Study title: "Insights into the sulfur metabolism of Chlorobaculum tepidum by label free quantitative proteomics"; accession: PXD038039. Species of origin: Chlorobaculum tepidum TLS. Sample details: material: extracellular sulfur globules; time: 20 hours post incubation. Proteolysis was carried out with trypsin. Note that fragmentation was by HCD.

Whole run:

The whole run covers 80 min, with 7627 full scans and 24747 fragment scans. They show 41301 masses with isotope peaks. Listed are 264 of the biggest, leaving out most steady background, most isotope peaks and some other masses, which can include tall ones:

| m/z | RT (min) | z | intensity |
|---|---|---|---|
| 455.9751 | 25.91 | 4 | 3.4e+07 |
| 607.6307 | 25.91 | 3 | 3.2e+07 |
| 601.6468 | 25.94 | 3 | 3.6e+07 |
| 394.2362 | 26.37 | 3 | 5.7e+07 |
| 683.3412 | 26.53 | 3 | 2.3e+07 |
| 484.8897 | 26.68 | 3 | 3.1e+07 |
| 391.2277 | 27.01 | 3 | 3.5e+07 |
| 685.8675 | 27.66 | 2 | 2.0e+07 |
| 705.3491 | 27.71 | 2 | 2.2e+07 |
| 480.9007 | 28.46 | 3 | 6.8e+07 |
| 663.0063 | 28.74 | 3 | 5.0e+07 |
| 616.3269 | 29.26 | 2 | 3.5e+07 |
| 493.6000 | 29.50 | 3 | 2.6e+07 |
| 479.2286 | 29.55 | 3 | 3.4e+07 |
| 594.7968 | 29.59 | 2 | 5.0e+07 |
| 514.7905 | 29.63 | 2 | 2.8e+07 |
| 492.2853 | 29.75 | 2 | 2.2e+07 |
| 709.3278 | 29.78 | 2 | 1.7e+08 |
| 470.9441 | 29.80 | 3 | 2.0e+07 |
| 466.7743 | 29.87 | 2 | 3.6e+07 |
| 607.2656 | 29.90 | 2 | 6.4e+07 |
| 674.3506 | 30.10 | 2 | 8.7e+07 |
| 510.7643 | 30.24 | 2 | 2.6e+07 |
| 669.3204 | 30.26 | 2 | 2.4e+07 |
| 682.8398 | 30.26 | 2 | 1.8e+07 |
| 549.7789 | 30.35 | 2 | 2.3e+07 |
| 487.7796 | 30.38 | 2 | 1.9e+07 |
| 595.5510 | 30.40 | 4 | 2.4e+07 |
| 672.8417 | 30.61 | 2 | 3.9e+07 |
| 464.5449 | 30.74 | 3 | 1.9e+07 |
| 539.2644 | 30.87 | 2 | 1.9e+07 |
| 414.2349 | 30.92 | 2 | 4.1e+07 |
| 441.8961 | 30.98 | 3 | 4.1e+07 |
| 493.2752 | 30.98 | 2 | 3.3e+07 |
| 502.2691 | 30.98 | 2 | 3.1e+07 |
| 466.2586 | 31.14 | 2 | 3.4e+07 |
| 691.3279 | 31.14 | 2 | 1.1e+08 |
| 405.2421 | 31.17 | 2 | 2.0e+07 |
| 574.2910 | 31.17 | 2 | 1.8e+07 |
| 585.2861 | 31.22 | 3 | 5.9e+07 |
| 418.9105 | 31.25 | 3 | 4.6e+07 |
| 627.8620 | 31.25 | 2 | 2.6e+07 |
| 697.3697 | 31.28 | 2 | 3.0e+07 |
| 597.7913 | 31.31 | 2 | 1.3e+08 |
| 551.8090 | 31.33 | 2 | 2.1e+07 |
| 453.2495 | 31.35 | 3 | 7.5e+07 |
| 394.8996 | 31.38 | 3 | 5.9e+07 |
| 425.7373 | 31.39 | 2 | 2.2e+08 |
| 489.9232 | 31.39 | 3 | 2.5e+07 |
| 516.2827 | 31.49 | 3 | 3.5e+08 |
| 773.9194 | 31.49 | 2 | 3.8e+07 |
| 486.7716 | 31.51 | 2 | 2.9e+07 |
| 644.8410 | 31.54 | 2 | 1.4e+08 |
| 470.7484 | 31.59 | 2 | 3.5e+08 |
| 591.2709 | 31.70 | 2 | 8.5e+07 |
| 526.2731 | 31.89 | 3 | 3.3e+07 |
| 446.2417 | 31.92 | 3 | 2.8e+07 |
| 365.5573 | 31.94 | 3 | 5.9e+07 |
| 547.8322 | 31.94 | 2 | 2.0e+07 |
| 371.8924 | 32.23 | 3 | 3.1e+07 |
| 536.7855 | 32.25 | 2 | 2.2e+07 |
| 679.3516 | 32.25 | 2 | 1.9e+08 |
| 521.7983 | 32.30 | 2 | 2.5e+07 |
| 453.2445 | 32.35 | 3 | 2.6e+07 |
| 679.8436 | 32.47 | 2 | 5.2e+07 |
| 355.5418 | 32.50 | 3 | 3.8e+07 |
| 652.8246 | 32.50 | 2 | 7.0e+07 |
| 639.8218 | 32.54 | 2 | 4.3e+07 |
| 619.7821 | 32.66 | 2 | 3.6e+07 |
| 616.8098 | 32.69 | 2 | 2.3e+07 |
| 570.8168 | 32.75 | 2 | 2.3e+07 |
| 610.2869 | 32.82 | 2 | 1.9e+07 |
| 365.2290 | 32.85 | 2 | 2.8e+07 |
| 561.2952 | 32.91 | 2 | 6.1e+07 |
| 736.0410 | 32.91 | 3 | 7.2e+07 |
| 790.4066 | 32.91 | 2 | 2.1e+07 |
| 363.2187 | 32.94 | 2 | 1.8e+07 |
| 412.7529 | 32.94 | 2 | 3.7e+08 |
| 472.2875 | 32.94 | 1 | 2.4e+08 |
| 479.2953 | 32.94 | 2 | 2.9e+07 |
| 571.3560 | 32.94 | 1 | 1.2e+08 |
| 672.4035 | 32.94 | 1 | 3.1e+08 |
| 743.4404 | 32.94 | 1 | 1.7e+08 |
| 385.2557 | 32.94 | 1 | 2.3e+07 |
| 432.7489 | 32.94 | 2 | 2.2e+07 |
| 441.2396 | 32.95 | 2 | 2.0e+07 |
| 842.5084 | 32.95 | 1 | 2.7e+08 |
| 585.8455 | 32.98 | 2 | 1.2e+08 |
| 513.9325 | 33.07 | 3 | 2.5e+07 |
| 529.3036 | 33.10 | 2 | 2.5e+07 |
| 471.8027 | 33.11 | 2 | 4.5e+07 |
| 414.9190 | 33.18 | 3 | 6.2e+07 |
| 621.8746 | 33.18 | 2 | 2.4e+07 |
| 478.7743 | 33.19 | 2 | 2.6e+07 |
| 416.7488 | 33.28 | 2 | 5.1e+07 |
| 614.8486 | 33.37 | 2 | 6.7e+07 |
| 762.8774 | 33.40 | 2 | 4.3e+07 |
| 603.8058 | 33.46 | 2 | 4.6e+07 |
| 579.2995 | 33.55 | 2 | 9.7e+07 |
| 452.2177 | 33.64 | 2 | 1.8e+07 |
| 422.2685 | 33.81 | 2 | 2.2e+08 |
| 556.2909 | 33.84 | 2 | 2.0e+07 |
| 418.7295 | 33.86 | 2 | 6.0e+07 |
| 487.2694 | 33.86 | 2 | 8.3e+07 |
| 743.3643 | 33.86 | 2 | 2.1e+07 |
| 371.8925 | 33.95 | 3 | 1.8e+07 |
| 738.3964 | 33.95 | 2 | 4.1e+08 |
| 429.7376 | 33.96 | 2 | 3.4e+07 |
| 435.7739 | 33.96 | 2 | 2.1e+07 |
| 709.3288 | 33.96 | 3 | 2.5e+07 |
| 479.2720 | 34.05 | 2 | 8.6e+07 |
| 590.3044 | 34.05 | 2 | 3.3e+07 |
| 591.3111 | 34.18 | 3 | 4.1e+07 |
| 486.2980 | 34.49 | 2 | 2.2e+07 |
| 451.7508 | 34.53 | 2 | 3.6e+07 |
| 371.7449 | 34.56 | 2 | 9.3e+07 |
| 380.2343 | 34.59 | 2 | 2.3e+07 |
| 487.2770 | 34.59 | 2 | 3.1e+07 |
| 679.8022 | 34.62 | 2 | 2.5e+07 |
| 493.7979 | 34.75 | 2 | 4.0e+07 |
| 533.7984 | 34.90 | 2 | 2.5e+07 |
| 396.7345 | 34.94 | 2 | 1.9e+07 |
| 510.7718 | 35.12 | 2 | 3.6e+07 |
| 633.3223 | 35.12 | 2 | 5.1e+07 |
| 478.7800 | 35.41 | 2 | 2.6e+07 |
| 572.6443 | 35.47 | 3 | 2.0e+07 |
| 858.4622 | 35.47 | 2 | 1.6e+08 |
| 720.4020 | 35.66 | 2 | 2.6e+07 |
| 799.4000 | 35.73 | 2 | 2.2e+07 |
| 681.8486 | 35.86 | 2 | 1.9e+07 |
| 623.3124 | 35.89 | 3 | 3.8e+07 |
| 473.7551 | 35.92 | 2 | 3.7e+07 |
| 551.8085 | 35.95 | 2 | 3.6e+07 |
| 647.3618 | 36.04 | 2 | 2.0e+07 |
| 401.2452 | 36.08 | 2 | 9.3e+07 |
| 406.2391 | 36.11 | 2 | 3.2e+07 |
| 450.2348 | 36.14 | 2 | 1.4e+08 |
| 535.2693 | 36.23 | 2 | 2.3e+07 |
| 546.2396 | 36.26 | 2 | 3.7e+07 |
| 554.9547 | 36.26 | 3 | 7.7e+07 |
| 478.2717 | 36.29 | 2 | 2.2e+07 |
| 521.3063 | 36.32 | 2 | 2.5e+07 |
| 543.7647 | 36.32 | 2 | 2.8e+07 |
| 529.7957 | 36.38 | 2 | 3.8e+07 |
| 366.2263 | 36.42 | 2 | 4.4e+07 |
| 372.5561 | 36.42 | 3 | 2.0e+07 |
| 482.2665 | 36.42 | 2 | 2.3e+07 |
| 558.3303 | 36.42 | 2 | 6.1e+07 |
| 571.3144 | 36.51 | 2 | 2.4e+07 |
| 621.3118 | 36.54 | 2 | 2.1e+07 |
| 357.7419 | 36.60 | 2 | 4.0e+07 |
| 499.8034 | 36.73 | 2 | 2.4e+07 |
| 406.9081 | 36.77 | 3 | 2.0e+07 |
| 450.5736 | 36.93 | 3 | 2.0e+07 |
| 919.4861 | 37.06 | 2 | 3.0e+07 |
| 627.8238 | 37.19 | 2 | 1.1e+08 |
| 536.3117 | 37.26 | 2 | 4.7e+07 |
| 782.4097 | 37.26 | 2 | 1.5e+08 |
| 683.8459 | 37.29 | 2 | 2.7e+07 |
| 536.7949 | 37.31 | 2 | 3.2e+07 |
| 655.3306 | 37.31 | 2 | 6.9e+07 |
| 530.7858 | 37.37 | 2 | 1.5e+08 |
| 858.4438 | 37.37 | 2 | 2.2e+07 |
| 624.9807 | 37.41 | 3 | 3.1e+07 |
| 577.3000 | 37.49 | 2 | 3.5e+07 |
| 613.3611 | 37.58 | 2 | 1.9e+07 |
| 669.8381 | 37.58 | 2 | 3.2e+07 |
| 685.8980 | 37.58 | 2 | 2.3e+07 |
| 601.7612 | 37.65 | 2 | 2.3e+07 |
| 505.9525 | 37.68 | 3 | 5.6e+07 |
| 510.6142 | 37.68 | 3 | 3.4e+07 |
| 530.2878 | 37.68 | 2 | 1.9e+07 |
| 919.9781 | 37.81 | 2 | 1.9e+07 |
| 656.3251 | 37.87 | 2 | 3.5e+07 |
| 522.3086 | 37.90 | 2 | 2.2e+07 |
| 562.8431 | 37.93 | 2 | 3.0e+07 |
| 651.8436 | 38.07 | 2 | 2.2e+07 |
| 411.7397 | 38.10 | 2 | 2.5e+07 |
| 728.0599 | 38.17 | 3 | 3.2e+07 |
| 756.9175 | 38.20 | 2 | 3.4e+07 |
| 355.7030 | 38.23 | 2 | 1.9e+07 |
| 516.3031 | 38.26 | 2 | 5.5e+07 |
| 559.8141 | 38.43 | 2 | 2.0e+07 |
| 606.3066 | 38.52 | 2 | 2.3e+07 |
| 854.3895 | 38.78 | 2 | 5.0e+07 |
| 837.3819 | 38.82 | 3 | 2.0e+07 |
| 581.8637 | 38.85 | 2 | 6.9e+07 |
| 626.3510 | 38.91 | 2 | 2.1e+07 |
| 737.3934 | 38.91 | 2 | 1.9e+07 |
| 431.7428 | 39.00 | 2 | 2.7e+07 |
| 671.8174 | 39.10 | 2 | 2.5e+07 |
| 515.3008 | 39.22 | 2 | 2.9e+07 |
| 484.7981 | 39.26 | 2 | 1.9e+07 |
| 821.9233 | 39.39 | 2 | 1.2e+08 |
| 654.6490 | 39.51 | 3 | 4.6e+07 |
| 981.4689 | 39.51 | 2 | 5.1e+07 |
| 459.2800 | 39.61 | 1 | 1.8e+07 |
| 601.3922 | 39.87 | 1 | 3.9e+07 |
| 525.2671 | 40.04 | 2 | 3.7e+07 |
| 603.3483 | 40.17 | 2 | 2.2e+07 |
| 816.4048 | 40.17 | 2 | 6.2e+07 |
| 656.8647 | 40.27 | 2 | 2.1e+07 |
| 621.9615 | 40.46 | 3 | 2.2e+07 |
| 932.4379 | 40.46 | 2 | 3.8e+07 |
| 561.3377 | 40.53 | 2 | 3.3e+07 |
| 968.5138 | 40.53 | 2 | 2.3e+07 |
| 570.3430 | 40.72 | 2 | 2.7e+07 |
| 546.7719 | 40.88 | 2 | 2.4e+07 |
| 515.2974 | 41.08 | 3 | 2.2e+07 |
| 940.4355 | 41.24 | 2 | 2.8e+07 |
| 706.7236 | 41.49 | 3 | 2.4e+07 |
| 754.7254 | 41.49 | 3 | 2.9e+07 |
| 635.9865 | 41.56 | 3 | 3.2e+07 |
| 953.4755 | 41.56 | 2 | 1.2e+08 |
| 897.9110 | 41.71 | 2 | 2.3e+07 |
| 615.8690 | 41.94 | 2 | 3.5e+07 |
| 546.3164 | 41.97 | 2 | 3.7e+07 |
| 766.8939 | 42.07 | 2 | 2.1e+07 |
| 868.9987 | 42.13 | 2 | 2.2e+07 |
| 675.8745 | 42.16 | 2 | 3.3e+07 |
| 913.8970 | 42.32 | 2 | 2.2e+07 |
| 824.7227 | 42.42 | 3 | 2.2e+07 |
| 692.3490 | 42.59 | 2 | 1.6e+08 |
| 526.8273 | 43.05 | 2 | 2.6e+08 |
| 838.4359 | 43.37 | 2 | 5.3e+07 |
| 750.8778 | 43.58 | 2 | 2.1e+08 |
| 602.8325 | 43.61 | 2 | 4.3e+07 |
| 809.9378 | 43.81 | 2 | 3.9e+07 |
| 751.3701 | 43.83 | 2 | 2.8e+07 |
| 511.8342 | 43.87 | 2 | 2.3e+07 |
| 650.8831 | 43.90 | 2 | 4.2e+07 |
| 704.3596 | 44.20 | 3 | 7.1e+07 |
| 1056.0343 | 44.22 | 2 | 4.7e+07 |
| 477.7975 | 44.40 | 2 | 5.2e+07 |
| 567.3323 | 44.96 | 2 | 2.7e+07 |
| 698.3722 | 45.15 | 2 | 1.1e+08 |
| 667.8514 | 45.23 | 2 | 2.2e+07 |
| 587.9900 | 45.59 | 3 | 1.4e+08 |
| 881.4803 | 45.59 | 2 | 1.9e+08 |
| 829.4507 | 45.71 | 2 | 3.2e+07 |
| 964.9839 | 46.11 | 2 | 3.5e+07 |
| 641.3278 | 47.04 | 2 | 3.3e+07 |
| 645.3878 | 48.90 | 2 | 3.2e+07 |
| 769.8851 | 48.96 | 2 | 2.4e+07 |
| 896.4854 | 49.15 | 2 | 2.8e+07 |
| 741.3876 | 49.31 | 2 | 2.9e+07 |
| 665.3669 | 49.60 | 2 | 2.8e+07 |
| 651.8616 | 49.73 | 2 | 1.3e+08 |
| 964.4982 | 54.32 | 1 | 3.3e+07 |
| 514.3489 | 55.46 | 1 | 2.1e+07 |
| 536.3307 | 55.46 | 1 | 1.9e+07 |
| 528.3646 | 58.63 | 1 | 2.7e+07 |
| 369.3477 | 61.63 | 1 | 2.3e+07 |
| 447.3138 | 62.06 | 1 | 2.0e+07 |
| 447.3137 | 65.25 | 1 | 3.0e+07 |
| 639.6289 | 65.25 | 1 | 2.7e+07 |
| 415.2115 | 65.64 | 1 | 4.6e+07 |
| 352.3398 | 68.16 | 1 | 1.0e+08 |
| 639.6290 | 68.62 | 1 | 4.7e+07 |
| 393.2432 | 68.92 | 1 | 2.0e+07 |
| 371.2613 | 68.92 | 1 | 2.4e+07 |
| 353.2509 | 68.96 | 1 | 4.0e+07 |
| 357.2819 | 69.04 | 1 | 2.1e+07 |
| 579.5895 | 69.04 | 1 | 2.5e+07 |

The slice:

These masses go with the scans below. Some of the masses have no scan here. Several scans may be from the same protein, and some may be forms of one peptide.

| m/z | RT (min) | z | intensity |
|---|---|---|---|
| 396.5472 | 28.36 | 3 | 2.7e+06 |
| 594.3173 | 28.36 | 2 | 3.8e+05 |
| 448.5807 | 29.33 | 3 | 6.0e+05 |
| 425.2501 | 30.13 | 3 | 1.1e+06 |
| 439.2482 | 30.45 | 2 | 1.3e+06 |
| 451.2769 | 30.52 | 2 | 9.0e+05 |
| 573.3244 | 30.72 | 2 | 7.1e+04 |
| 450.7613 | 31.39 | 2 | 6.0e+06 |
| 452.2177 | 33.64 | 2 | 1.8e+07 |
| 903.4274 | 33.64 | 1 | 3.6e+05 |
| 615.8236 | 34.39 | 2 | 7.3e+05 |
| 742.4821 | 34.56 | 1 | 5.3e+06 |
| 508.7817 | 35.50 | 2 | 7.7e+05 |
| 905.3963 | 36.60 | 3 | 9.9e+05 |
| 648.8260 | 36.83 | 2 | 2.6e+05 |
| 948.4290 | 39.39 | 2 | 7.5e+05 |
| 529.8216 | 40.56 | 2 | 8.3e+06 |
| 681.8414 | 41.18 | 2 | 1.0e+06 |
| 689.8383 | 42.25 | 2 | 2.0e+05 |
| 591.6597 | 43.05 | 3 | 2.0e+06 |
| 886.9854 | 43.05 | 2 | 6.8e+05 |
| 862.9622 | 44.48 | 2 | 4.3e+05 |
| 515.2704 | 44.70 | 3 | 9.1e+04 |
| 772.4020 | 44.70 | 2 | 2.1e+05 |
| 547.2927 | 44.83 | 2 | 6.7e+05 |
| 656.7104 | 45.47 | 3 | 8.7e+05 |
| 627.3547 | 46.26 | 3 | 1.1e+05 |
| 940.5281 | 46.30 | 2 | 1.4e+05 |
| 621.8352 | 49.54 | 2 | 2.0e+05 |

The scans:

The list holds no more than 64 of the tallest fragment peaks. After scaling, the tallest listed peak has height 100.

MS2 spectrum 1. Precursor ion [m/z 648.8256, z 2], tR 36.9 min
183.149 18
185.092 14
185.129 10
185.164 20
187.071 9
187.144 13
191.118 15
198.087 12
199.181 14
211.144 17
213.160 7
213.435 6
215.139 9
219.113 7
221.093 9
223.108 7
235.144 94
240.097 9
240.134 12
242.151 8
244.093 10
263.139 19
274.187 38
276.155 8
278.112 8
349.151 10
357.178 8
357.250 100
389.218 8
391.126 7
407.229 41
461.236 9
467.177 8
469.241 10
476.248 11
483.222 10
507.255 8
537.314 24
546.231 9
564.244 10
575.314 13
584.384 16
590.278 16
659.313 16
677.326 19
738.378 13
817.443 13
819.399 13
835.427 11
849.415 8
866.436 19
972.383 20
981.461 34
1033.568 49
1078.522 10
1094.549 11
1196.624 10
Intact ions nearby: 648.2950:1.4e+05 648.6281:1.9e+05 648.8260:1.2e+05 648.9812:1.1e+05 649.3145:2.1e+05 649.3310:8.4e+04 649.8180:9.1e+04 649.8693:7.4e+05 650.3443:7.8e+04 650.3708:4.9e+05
Interpreted peaks: b2-H2O+ 185.092, y2+ 274.187, y3+ 389.218, y4+ 476.248, y5+ 575.314, y6+ 738.378, y7-NH3+ 849.415, y7+ 866.436, y8+ 981.461, y9+ 1094.549
Suggested sequence: TTLDQYVSDVR
Conf.: secure, 99%
Close rivals: -

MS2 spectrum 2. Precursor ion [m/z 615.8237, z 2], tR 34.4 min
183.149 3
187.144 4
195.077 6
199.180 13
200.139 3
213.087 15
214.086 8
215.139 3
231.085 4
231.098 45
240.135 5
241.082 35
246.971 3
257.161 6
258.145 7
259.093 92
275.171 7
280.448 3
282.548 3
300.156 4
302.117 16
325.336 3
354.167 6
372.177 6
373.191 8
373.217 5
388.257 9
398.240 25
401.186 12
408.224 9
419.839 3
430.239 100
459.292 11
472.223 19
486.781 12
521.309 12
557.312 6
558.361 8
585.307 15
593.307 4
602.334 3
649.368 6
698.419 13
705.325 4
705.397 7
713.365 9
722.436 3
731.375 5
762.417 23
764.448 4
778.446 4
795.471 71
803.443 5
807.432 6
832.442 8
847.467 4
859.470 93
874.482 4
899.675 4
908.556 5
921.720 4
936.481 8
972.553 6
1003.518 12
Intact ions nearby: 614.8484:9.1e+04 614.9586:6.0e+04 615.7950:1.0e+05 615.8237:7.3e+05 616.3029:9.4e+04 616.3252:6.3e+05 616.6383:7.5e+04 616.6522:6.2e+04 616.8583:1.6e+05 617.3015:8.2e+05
Interpreted peaks: a2+ 231.098, b2-H2O+ 241.082, y2-H2O+ 257.161, y2-NH3+ 258.145, b2+ 259.093, y2+ 275.171, int. PGM[+15.9949] 302.117, b3-H2O+ 354.167, b3+ 372.177, y3+ 388.257, y8-CH4SO++ 398.240, int. PGM[+15.9949]V 401.186, y8++ 430.239, y4+ 459.292, int. PGM[+15.9949]VA 472.223, y9++ 486.781, y5+ 558.361, int. PGM[+15.9949]VAL 585.307, y7-CH4SO+ 698.419, y6+ 705.397, y7+ 762.417, y8-CH4SO+ 795.471, y8+ 859.470, y9-CH4SO+ 908.556, y9+ 972.553
Suggested sequence: EELPGM[+15.9949]VALQK
Conf.: secure, 99%
Close rivals: -

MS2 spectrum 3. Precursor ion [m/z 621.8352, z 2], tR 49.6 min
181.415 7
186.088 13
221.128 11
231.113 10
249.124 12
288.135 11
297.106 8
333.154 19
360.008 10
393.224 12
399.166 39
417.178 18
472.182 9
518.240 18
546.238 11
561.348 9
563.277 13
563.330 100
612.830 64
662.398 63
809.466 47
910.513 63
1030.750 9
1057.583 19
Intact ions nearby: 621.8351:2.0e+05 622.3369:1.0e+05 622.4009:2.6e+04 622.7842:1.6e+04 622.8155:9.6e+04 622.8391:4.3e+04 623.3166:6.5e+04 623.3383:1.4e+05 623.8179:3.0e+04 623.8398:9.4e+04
Interpreted peaks: b2+ 186.088, int. FT-CO 221.128, int. FT-H2O 231.113, int. FT 249.124, b3+ 333.154, y3+ 393.224, b4-NH3+ 417.178, y5+ 563.330, parent-H2O++ 612.830, y6+ 662.398, y7+ 809.466, y8+ 910.513, y9+ 1057.583
Suggested sequence: QGFTFVGIAFR
Conf.: secure, 99%
Close rivals: -

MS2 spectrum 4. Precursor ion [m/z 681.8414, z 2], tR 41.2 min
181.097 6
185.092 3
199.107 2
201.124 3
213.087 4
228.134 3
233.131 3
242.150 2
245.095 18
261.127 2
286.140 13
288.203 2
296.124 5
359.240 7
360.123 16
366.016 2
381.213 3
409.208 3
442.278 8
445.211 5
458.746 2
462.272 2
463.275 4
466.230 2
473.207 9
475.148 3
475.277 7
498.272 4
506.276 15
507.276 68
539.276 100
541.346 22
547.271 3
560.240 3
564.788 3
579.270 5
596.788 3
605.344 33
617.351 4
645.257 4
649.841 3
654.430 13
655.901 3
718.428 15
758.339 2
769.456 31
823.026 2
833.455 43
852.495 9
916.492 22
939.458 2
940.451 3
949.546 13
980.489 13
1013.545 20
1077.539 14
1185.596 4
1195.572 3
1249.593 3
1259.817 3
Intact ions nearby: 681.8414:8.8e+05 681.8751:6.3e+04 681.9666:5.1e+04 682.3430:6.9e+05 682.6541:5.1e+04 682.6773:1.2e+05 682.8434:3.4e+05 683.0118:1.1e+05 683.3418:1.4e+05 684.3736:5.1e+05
Interpreted peaks: int. DP-CO 185.092, int. DP 213.087, int. PM[+15.9949] 245.095, b3+ 286.140, y2+ 288.203, y3+ 359.240, int. DPM[+15.9949] 360.123, y4-CH4SO+ 442.278, b5-CH4SO+ 466.230, int. PM[+15.9949]DI 473.207, int. DPM[+15.9949]D 475.148, y4+ 506.276, y9-CH4SO++ 507.276, y9++ 539.276, y5-CH4SO+ 541.346, y10-CH4SO++ 564.788, y10++ 596.788, y5+ 605.344, b6+ 645.257, parent-CH4SO++ 649.841, y6-CH4SO+ 654.430, y6+ 718.428, b7+ 758.339, y7-CH4SO+ 769.456, y7+ 833.455, y8-CH4SO+ 916.492, b9-CH4SO+ 940.451, y8+ 980.489, y9-CH4SO+ 1013.545, y9+ 1077.539, y11-CH4SO+ 1185.596, y11+ 1249.593
Suggested sequence: LGDPM[+15.9949]DIVM[+15.9949]AIR
Conf.: secure, 99%
Close rivals: -

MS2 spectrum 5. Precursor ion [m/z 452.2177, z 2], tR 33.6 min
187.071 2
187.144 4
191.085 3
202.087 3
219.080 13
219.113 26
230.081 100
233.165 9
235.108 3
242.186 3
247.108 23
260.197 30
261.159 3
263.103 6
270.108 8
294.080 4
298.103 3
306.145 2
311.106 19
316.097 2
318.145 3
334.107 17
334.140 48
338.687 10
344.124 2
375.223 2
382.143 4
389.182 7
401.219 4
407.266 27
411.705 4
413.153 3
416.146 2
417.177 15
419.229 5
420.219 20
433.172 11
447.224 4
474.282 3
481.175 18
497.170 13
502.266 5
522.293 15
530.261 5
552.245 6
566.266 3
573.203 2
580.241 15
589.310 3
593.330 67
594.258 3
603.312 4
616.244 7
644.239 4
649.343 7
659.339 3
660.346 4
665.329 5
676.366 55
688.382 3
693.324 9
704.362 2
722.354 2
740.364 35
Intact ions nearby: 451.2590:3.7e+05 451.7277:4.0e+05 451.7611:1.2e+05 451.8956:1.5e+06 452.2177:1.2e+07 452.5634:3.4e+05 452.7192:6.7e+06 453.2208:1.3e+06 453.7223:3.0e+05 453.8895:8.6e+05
Interpreted peaks: y2-H2O+ 242.186, b2-CH4SO+ 247.108, y2+ 260.197, b2+ 311.106, b3-CH4SO+ 318.145, int. M[+15.9949]AD 334.107, int. ADF 334.140, b3+ 382.143, y3+ 407.266, parent-CH4SO++ 420.219, b4-CH4SO+ 433.172, int. ADFI 447.224, int. M[+15.9949]ADF 481.175, b4+ 497.170, y4+ 522.293, b5-CH4SO+ 580.241, y5+ 593.330, a5+ 616.244, b5+ 644.239, y6-CH4SO+ 676.366, b6-CH4SO+ 693.324, y6-H2O+ 722.354, y6+ 740.364
Suggested sequence: YM[+15.9949]ADFIK
Conf.: secure, 99%
Close rivals: -

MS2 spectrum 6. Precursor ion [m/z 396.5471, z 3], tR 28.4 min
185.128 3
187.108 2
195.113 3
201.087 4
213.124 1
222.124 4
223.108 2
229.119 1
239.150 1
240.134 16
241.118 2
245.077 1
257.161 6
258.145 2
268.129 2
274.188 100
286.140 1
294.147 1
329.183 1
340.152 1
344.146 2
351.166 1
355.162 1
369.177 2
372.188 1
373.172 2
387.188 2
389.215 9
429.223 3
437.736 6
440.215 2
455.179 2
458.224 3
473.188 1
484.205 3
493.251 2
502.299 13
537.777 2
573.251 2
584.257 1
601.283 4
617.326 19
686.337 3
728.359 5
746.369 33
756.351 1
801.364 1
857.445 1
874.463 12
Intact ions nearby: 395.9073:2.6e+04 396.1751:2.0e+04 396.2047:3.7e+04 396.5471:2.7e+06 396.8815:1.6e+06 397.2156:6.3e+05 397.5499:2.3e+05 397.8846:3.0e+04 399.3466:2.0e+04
Interpreted peaks: b2+ 185.128, y3++ 195.113, int. AE 201.087, b4-NH3++ 213.124, int. DL 229.119, int. EK-H2O 240.134, int. ED 245.077, y2-NH3+ 257.161, int. EK 258.145, y2+ 274.188, int. AEK 329.183, int. DLD 344.146, int. KED-H2O 355.162, int. EKE-H2O 369.177, y3-NH3+ 372.188, int. KED 373.172, int. EKE 387.188, y3+ 389.215, y7-NH3++ 429.223, y7++ 437.736, int. AEKE 458.224, int. EDLD 473.188, y8-H2O++ 493.251, y4+ 502.299, y9++ 537.777, y5+ 617.326, b6+ 686.337, y6-H2O+ 728.359, y6+ 746.369, y7-NH3+ 857.445, y7+ 874.463
Suggested sequence: LAEKEDLDVR
Conf.: secure, 99%
Close rivals: -

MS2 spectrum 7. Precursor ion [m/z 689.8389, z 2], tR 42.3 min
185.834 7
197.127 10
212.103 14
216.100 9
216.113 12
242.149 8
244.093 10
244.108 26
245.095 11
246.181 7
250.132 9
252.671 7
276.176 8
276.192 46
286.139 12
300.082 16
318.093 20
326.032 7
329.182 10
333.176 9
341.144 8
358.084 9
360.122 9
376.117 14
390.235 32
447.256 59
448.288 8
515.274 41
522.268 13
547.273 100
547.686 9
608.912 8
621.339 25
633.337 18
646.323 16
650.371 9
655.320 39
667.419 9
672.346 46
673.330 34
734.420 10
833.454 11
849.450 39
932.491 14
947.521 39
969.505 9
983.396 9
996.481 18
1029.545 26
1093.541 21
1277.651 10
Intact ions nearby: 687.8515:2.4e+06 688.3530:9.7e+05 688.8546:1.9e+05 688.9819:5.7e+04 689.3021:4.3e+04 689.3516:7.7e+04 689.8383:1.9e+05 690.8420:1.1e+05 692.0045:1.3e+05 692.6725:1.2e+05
Relative to scan 4, this peptide measures about 15.99 Da heavier. The peaks in common include scan 4's b3+. Shifted by that mass: that scan's y4+ to 522.268, y5+ to 621.339, y6+ to 734.420, y7+ to 849.450, y8+ to 996.481.
Interpreted peaks: b3+ 286.139, int. DPM[+15.9949] 360.122, y9-CH4SO++ 515.274, y4+ 522.268, y9++ 547.273, y5+ 621.339, y6+ 734.420, y7+ 849.450, y8-CH4SO+ 932.491, y8+ 996.481, y9-CH4SO+ 1029.545, y9+ 1093.541
Suggested sequence: LGDPM[+15.9949]DIVM[+31.9898]AIR
Conf.: probable, 85%
Close rivals: -

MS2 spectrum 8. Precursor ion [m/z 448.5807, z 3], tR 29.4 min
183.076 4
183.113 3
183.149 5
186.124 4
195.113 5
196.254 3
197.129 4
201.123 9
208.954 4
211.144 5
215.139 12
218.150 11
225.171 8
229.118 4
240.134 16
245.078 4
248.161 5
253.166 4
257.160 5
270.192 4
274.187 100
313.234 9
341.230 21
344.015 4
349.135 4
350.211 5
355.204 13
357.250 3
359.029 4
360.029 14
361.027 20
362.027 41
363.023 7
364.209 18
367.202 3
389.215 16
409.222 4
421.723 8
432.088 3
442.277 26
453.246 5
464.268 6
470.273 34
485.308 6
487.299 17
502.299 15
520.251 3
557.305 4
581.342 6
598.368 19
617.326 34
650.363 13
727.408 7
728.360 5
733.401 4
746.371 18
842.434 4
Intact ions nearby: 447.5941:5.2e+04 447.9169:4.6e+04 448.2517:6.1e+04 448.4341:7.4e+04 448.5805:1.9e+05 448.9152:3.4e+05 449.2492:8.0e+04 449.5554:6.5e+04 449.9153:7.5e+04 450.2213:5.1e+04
Relative to scan 6, this peptide measures about 156.10 Da heavier. Shared peaks include that scan's y2+, y3+, y3++, y4+, y5+ and y6+. Moved by the same mass: scan 6's b2+ to 341.230 (b3+ here), b6+ to 842.434 (b7+ here).
Interpreted peaks: y3++ 195.113, int. DL-CO 201.123, int. DL 229.118, int. ED 245.078, b2-NH3+ 253.166, y2-NH3+ 257.160, b2+ 270.192, y2+ 274.187, a3+ 313.234, b3+ 341.230, b6-H2O++ 355.204, b6++ 364.209, y3+ 389.215, b7++ 421.723, a4+ 442.277, b4-NH3+ 453.246, b4+ 470.273, y4+ 502.299, b5-NH3+ 581.342, b5+ 598.368, y5+ 617.326, b6+ 727.408, y6-H2O+ 728.360, y6+ 746.371, b7+ 842.434
Suggested sequence: RLAEKEDLDVR
Conf.: secure, 99%
Close rivals: -

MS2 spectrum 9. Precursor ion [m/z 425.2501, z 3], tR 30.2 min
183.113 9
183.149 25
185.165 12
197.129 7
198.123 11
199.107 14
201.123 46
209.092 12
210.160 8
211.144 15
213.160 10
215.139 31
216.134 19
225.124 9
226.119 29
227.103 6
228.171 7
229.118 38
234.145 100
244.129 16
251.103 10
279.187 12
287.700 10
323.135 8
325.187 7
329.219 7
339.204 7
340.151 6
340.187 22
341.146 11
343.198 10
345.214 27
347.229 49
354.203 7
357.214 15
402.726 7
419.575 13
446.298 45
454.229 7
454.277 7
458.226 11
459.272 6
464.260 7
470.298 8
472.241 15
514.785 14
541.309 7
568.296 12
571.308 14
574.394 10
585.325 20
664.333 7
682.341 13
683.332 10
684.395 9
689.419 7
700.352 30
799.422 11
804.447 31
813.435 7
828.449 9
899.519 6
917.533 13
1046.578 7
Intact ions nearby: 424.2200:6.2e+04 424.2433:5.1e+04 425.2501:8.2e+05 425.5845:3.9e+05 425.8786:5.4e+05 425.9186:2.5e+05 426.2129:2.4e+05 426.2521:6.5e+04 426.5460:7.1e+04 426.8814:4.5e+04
Interpreted peaks: int. IS-H2O 183.113, int. VI-CO 185.165, int. IS 201.123, b2-H2O+ 210.160, b2-NH3+ 211.144, int. VI 213.160, y4-NH3++ 215.139, y2-H2O+ 216.134, b2+ 228.171, int. VE 229.118, y2+ 234.145, int. DK 244.129, y5-NH3++ 279.187, y5++ 287.700, a3+ 329.219, b3-H2O+ 339.204, b3-NH3+ 340.187, int. DKV 343.198, y6++ 345.214, y3+ 347.229, b3+ 357.214, y7++ 402.726, parent-NH3+++ 419.575, y4+ 446.298, int. DDKV 458.226, y8++ 459.272, b8++ 464.260, b4+ 470.298, int. IDDK 472.241, y9-H2O++ 514.785, b5-NH3+ 568.296, y5+ 574.394, b5+ 585.325, b6-H2O+ 682.341, b6-NH3+ 683.332, y6+ 689.419, b6+ 700.352, y7+ 804.447, b7+ 828.449, y8-H2O+ 899.519, y8+ 917.533, y9+ 1046.578
Suggested sequence: KVEIDDKVISK
Conf.: secure, 99%
Close rivals: -

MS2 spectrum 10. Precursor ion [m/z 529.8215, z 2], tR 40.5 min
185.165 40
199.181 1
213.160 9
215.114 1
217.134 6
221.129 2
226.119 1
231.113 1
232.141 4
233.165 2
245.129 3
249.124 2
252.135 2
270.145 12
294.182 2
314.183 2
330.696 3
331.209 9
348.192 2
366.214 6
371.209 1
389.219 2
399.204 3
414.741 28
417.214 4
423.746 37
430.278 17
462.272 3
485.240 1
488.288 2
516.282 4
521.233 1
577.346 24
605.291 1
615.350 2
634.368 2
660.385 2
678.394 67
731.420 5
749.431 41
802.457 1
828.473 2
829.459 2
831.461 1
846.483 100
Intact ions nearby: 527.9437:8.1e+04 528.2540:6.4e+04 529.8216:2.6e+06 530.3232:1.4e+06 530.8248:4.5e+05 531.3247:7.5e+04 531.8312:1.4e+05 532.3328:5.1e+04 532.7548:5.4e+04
Interpreted peaks: a2+ 185.165, b2+ 213.160, y2-NH3+ 215.114, int. TF-CO 221.129, int. TF-H2O 231.113, y2+ 232.141, int. TF 249.124, int. PAT-H2O 252.135, int. PAT 270.145, y3-NH3+ 314.183, y6-H2O++ 330.696, y3+ 331.209, int. TFV 348.192, y7-H2O++ 366.214, y8-H2O++ 414.741, int. PATF 417.214, y8++ 423.746, y4+ 430.278, int. PATFV 516.282, y5+ 577.346, int. PATFVV 615.350, y6-H2O+ 660.385, y6+ 678.394, y7-H2O+ 731.420, y7+ 749.431, y8-H2O+ 828.473, y8-NH3+ 829.459, y8+ 846.483
Suggested sequence: VIPATFVVGR
Conf.: secure, 99%
Close rivals: -

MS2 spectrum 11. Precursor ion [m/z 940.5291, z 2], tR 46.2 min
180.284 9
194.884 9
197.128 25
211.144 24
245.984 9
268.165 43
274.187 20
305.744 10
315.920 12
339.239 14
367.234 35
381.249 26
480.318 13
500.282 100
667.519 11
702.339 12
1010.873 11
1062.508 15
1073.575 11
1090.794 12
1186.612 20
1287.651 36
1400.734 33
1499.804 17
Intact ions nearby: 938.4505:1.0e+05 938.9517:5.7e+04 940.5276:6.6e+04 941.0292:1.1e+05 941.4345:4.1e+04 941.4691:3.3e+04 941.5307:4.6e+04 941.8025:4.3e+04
Interpreted peaks: int. PV 197.128, b2+ 211.144, int. PVA 268.165, y2+ 274.187, int. PVAV 367.234, b4+ 381.249, b5+ 480.318, y4+ 500.282, y6+ 702.339, y11+ 1186.612, y12+ 1287.651, y13+ 1400.734, y14+ 1499.804
Suggested sequence: IPVAVITNGSLLSDPEVR
Conf.: probable, 90%
Close rivals: -

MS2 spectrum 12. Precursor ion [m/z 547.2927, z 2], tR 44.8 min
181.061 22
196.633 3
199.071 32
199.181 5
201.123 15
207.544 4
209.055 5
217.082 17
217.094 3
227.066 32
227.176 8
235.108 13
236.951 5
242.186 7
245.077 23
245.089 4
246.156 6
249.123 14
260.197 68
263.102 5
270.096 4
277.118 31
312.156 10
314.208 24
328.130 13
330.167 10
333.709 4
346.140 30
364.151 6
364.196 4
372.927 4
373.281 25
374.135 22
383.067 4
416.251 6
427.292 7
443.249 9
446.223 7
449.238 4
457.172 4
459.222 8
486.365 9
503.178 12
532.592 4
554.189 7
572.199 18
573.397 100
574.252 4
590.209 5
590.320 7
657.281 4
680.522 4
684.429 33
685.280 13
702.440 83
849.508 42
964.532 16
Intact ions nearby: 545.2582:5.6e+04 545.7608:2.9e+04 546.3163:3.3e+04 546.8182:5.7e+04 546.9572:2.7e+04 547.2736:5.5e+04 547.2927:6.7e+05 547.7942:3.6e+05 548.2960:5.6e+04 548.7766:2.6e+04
Interpreted peaks: int. LI-CO 199.181, int. SL 201.123, a2+ 217.082, b2-H2O+ 227.066, int. LI 227.176, int. DF-CO 235.108, y2-H2O+ 242.186, b2+ 245.077, int. FE-CO 249.123, y2+ 260.197, int. DF 263.102, int. FE 277.118, int. ESL-H2O 312.156, int. SLI 314.208, int. ESL 330.167, a3+ 364.151, y3+ 373.281, b3-H2O+ 374.135, y7-H2O++ 416.251, int. SLIL 427.292, int. ESLI 443.249, y4+ 486.365, b4-H2O+ 503.178, y5+ 573.397, b5-H2O+ 590.209, y6-H2O+ 684.429, y6+ 702.440, y7+ 849.508, y8+ 964.532
Suggested sequence: EDFESLILK
Conf.: secure, 99%
Close rivals: -

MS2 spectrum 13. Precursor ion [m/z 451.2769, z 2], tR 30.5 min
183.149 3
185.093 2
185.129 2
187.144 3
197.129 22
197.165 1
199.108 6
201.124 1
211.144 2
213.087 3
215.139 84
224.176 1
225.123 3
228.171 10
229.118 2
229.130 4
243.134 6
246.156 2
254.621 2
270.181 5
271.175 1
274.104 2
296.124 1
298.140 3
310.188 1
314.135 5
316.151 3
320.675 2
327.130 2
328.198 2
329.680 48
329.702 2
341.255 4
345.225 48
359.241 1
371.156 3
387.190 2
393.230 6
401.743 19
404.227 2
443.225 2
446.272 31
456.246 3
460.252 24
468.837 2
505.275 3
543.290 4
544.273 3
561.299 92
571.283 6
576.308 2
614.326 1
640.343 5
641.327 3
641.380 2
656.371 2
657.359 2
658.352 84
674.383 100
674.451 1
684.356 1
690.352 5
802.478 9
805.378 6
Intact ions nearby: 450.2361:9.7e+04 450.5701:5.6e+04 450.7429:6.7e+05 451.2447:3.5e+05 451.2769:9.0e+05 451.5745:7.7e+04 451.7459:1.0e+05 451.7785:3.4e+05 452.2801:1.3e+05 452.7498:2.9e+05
Interpreted peaks: int. IA 185.129, int. SI 201.124, b2-NH3+ 211.144, b2+ 228.171, int. LD 229.118, y2-NH3+ 229.130, y2+ 246.156, int. LDS-H2O 298.140, int. LDS 316.151, b3+ 341.255, y3+ 359.241, int. DSIA 387.190, y7-NH3++ 393.230, y7++ 401.743, y4+ 446.272, y5-H2O+ 543.290, y5-NH3+ 544.273, y5+ 561.299, y6-H2O+ 656.371, y6-NH3+ 657.359, y6+ 674.383, y7+ 802.478
Suggested sequence: VKLDSIAR
Conf.: secure, 99%
Close rivals: -

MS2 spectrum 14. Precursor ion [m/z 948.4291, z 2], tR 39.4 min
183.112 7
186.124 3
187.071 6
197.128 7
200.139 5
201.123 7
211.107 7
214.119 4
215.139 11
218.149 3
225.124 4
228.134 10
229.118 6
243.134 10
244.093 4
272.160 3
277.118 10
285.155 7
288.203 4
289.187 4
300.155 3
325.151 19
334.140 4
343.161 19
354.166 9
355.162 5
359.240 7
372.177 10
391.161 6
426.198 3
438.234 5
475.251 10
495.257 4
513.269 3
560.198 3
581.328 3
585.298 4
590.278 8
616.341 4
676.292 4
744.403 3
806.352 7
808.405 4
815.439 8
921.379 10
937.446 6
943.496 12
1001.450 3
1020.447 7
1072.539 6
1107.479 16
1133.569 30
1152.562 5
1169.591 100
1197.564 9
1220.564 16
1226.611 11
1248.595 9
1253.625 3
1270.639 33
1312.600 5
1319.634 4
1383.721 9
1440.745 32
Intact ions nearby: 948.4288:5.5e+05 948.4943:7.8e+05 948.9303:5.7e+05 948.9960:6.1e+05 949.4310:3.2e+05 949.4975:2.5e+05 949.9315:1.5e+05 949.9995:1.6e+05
Interpreted peaks: b2+ 187.071, y2-H2O+ 200.139, y2-NH3+ 201.123, y2+ 218.149, y3-NH3+ 272.160, y3+ 289.187, b3+ 334.140, y5+ 475.251, b5-NH3+ 560.198, y6+ 590.278, b6+ 676.292, y8+ 806.352, y9+ 921.379, y10+ 1020.447, y11+ 1107.479, y12+ 1220.564, y13+ 1319.634
Suggested sequence: GEFENVLSVDSEDGEAAK
Conf.: secure, 99%
Close rivals: -
Likely co-fragmented peptide: EVNLGLTPEQAQQEALR, 2+, precursor 948.49. Ions: b2+ 229.118, y2+ 288.203, b3+ 343.161, y3+ 359.240, b5+ 513.269, y5+ 616.341, y6+ 744.403, y7+ 815.439, y8+ 943.496, y9+ 1072.539, y10+ 1169.591, y11+ 1270.639, y12+ 1383.721, y13+ 1440.745

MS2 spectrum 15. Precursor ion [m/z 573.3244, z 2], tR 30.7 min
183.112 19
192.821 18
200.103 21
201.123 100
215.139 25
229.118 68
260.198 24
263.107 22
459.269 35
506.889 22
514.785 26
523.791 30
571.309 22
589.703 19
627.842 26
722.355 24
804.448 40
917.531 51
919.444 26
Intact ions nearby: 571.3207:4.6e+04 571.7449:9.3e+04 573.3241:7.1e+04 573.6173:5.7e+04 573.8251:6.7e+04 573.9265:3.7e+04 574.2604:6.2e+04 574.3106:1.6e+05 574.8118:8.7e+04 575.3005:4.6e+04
Against scan 9, this peptide measures about 128.09 Da lighter. Recurring here: that scan's y7+, y8+ and y8++. Shifted by that mass: that scan's b3+ to 229.118 (b2+ here).
Interpreted peaks: a2+ 201.123, b2+ 229.118, y8++ 459.269, y9-H2O++ 514.785, y9++ 523.791, y7+ 804.448, y8+ 917.531
Suggested sequence: VEIDDKVISK
Conf.: probable, 90%
Close rivals: -

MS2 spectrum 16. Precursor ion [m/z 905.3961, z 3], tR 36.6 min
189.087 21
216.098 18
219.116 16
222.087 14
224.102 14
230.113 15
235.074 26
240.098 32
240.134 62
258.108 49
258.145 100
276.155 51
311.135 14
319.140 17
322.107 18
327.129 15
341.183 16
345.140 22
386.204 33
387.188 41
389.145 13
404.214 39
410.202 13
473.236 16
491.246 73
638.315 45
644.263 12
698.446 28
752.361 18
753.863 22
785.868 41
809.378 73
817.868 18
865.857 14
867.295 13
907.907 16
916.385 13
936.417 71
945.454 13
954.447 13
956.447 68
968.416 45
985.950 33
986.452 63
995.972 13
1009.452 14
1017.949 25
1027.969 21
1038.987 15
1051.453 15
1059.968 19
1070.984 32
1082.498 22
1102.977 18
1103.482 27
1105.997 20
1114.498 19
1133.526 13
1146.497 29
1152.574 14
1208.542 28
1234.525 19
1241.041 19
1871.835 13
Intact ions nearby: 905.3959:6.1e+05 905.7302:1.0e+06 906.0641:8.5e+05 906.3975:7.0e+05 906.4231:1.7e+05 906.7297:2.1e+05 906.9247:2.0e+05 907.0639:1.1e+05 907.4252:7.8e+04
Interpreted peaks: int. ST 189.087, int. SQ 216.098, int. QE-CO 230.113, int. SM[+15.9949] 235.074, int. QE-H2O 240.098, b3-H2O+ 240.134, int. QE 258.108, b3+ 258.145, y2+ 276.155, int. FGN 319.140, int. SSM[+15.9949] 322.107, int. SQE-H2O 327.129, b4-H2O+ 341.183, int. SQE 345.140, y3-H2O+ 386.204, y3-NH3+ 387.188, y3+ 404.214, y4-H2O+ 473.236, y4+ 491.246, y5+ 638.315, y6+ 752.361, y7+ 809.378, y13++ 817.868, y8+ 956.447, y16++ 968.416, y17++ 1017.949
Suggested sequence: VASTSSM[+15.9949]VGEDMRDM[+31.9898]IFGNFSQEK
Conf.: outside chance, 20%
Close rivals: VASTSSM[+15.9949]VGEDM[+31.9898]RDMIFGNFSQEK (outside chance, 20%)
The fragments leave the site open.

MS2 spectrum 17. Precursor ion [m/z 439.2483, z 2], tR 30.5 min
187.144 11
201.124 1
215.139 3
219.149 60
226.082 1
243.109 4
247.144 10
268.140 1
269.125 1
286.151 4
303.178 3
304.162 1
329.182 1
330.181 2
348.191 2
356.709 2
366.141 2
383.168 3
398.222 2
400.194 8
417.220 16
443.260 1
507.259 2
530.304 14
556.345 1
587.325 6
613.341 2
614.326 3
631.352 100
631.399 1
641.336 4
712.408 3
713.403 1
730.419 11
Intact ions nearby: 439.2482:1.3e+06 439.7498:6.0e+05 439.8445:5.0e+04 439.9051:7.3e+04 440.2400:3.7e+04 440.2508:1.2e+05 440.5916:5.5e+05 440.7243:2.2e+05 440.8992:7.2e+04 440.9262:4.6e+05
Interpreted peaks: int. TI-CO 187.144, int. VT 201.124, int. TI 215.139, a2+ 219.149, int. NQ 243.109, b2+ 247.144, y2-NH3+ 286.151, y2+ 303.178, int. TIN 329.182, b3-H2O+ 330.181, b3+ 348.191, y6-H2O++ 356.709, y3-NH3+ 400.194, y3+ 417.220, b4-H2O+ 443.260, y4+ 530.304, y5-H2O+ 613.341, y5-NH3+ 614.326, y5+ 631.352, y6-H2O+ 712.408, y6+ 730.419
Suggested sequence: FVTINQR
Conf.: secure, 99%
Close rivals: -

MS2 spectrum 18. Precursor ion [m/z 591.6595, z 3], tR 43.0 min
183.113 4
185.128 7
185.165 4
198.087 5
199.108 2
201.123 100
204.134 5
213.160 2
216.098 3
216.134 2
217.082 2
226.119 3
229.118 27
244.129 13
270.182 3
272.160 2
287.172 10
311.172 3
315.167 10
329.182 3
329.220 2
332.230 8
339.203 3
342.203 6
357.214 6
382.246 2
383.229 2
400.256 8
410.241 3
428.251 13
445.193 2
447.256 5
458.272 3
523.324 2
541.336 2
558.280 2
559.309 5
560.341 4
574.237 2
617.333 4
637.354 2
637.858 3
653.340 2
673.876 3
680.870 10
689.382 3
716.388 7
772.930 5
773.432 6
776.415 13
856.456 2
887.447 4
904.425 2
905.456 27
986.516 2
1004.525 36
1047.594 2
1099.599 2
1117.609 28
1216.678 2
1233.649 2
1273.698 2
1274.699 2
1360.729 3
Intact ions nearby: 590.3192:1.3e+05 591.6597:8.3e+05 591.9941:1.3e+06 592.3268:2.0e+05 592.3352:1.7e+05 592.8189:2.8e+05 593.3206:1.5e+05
Interpreted peaks: int. LA 185.128, int. VI-CO 185.165, int. ASG-H2O 198.087, a2+ 201.123, y2+ 204.134, int. VI 213.160, int. ASG 216.098, int. DK-CO 216.134, int. ES 217.082, b2+ 229.118, int. DK 244.129, int. GVI 270.182, y5-NH3++ 272.160, int. ASGV 315.167, int. LASG 329.182, y3+ 332.230, b3+ 342.203, int. LDK 357.214, int. VESE 445.193, y4+ 447.256, y10++ 559.309, y5+ 560.341, y12++ 637.354, y12++ M+1 637.858, y13++ 680.870, y6+ 689.382, y14++ 716.388, y15++ 772.930, y15++ M+1 773.432, y7+ 776.415, y8-H2O+ 887.447, y8+ 905.456, y9-H2O+ 986.516, y9+ 1004.525, y10-H2O+ 1099.599, y10+ 1117.609, y11+ 1216.678, y12+ 1273.698, y12+ M+1 1274.699, y13+ 1360.729
Suggested sequence: DILASGVIVESELDKGK
Conf.: secure, 99%
Close rivals: -

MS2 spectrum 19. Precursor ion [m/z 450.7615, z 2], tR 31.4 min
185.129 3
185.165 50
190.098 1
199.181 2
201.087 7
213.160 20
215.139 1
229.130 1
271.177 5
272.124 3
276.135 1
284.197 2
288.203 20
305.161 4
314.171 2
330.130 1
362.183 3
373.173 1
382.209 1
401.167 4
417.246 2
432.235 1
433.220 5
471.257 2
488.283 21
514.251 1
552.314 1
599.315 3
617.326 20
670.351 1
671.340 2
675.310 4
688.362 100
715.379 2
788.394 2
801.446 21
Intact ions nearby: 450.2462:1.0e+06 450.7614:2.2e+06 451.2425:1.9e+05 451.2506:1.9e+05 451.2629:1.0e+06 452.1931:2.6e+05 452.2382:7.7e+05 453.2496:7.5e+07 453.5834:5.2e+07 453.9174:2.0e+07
Interpreted peaks: int. LA 185.129, a2+ 185.165, int. AE 201.087, b2+ 213.160, y2-NH3+ 271.177, int. AEA 272.124, b3+ 284.197, y2+ 288.203, int. LAE 314.171, int. EAE 330.130, int. AEAE 401.167, y3+ 417.246, y4-NH3+ 471.257, y4+ 488.283, y5-H2O+ 599.315, y5+ 617.326, y6-H2O+ 670.351, y6-NH3+ 671.340, y6+ 688.362, y7+ 801.446
Suggested sequence: VLAEAEIR
Conf.: secure, 99%
Close rivals: -

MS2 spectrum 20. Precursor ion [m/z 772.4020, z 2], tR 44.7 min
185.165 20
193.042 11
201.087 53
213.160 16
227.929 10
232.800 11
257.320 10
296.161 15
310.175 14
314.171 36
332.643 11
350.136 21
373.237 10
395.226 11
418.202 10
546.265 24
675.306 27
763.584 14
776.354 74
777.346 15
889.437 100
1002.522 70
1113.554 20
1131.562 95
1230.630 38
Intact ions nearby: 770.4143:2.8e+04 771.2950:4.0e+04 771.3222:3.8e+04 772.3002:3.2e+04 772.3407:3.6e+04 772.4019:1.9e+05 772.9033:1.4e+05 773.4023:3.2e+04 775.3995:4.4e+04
Interpreted peaks: int. LV-CO 185.165, b2+ 201.087, int. LV 213.160, b3-H2O+ 296.161, b3+ 314.171, b4-H2O+ 395.226, y3+ 418.202, y4+ 546.265, y5+ 675.306, y6+ 776.354, y7+ 889.437, y8+ 1002.522, y9-H2O+ 1113.554, y9+ 1131.562, y10+ 1230.630
Suggested sequence: EALVELLTEQNER
Conf.: secure, 99%
Close rivals: -

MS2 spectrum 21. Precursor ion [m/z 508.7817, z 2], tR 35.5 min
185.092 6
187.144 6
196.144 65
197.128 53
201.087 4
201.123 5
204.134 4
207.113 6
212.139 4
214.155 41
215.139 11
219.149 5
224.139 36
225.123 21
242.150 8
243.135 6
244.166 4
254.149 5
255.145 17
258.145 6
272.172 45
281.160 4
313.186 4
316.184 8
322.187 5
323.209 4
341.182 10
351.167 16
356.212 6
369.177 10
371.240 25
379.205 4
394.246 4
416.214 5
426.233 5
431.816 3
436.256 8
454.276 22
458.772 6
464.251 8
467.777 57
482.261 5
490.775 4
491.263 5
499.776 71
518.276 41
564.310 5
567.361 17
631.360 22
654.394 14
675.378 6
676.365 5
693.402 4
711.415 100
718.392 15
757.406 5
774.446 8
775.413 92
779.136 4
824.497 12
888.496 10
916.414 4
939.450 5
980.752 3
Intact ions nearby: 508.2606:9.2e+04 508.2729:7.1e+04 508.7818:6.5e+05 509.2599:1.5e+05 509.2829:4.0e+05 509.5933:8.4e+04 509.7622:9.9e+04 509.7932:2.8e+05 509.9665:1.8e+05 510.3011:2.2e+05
Interpreted peaks: int. VP 197.128, int. SL 201.123, a2+ 214.155, b2-H2O+ 224.139, b2-NH3+ 225.123, b2+ 242.150, y2-NH3+ 255.145, int. LGS 258.145, y2+ 272.172, b3-H2O+ 281.160, y5++ 316.184, b4-NH3+ 369.177, y3+ 371.240, y7-H2O++ 379.205, y4-CH4SO+ 454.276, b5-NH3+ 482.261, parent-H2O++ 499.776, y4+ 518.276, y5-CH4SO+ 567.361, y5+ 631.360, y6-CH4SO+ 654.394, y7-CH4SO+ 711.415, y6+ 718.392, y7-H2O+ 757.406, y7+ 775.413, y8-CH4SO+ 824.497, y8+ 888.496
Suggested sequence: QLGSLM[+15.9949]VPR
Conf.: secure, 99%
Close rivals: -

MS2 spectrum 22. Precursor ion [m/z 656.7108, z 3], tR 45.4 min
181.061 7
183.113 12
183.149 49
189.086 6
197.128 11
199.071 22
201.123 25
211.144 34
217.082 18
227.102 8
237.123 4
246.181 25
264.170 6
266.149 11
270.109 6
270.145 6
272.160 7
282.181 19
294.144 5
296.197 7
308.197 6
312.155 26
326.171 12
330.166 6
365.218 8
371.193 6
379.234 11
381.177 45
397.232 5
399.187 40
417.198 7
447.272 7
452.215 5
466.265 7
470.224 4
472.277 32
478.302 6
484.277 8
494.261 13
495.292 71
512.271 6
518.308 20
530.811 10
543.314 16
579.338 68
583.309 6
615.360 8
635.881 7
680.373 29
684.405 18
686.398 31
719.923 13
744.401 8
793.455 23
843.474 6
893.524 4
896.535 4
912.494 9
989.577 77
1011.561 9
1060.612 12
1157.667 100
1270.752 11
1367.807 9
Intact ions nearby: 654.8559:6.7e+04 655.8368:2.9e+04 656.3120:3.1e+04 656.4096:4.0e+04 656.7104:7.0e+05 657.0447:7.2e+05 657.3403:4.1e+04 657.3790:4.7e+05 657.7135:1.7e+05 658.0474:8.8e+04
Interpreted peaks: int. SL-H2O 183.113, int. PL-CO 183.149, a2+ 189.086, int. PV 197.128, b2-H2O+ 199.071, int. SL 201.123, int. PL 211.144, b2+ 217.082, int. PE 227.102, y2+ 246.181, int. PAP 266.149, y5++ 272.160, int. IAP 282.181, int. PLP 308.197, b3-H2O+ 312.155, int. PEV 326.171, b3+ 330.166, int. PAPV 365.218, int. APLP 379.234, y7++ 397.232, b4-H2O+ 399.187, b4+ 417.198, int. PVLH 447.272, y4+ 472.277, int. PAPVL 478.302, y9++ 495.292, b5-H2O+ 512.271, int. PVLHA 518.308, y10++ 530.811, y5+ 543.314, y11++ 579.338, b6-H2O+ 583.309, int. PAPVLH 615.360, y12++ 635.881, y6+ 680.373, y13++ 684.405, y14++ 719.923, y7+ 793.455, y9+ 989.577, y10+ 1060.612, y11+ 1157.667, y12+ 1270.752, y13+ 1367.807
Suggested sequence: ESLSIAPLPAPVLHAPEVK
Conf.: secure, 99%
Close rivals: -

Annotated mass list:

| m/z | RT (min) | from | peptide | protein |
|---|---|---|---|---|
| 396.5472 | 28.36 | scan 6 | LAEKEDLDVR | infB |
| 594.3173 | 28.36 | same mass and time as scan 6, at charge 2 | LAEKEDLDVR | infB |
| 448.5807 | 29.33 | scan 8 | RLAEKEDLDVR | infB |
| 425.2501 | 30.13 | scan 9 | KVEIDDKVISK | infB |
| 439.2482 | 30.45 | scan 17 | FVTINQR | infB |
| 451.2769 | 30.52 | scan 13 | VKLDSIAR | infB |
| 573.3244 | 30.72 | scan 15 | VEIDDKVISK | infB |
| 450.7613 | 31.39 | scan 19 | VLAEAEIR | infB |
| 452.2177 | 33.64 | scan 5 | YM[+15.9949]ADFIK | C-type cytochrome, putative (Q8KAX5) |
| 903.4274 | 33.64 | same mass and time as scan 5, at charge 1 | YM[+15.9949]ADFIK | C-type cytochrome, putative (Q8KAX5) |
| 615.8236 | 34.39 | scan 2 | EELPGM[+15.9949]VALQK | Thiol:disulfide interchange protein, thioredoxin family (Q8KDM3) |
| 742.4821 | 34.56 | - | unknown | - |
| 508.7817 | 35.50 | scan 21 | QLGSLM[+15.9949]VPR | CBS domain protein (Q8KEZ1) |
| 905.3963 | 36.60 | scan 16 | VASTSSM[+15.9949]VGEDMRDM[+31.9898]IFGNFSQEK (only a guess) | infB, if the peptide is right |
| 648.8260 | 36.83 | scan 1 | TTLDQYVSDVR | DNA-directed DNA polymerase (Q8KA84) |
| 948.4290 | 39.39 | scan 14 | GEFENVLSVDSEDGEAAK | infB |
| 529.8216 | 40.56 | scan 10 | VIPATFVVGR | Thiol:disulfide interchange protein, thioredoxin family (Q8KDM3) |
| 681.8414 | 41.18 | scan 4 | LGDPM[+15.9949]DIVM[+15.9949]AIR | 3-oxoacyl-(Acyl-carrier-protein) reductase, putative (Q8KBM0) |
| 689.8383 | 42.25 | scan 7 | LGDPM[+15.9949]DIVM[+31.9898]AIR | 3-oxoacyl-(Acyl-carrier-protein) reductase, putative (Q8KBM0) |
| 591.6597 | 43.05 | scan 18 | DILASGVIVESELDKGK | infB |
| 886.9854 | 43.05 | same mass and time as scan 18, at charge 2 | DILASGVIVESELDKGK | infB |
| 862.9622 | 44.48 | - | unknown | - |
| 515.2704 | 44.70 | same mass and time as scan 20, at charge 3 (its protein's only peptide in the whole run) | EALVELLTEQNER | bshC (rests on one peptide) |
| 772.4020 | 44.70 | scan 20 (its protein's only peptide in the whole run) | EALVELLTEQNER | bshC (rests on one peptide) |
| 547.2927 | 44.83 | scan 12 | EDFESLILK | Thiol:disulfide interchange protein, thioredoxin family (Q8KDM3) |
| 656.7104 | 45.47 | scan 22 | ESLSIAPLPAPVLHAPEVK | infB |
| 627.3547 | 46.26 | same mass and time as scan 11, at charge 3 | IPVAVITNGSLLSDPEVR | MoaA/nifB/pqqE family protein (Q8KCI1) |
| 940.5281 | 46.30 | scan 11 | IPVAVITNGSLLSDPEVR | MoaA/nifB/pqqE family protein (Q8KCI1) |
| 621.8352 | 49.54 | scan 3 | QGFTFVGIAFR | Thiol:disulfide interchange protein, thioredoxin family (Q8KDM3) |

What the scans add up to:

- Scans 2, 3, 10 and 12: 4 peptides of Thiol:disulfide interchange protein, thioredoxin family (CT1023, Q8KDM3). These scans cover residues 79-89, 94-104, 145-154 and 169-177 of its 185 residues.
- Scans 6, 8, 9, 13, 14, 15, 17, 18, 19 and 22: 10 peptides of Translation initiation factor IF-2 (infB, Q8KFT1). These scans cover residues 96-114, 235-252, 276-286, 365-371, 571-578, 587-603, 697-704 and 781-791 of its 914 residues. Scan 16 may belong here too.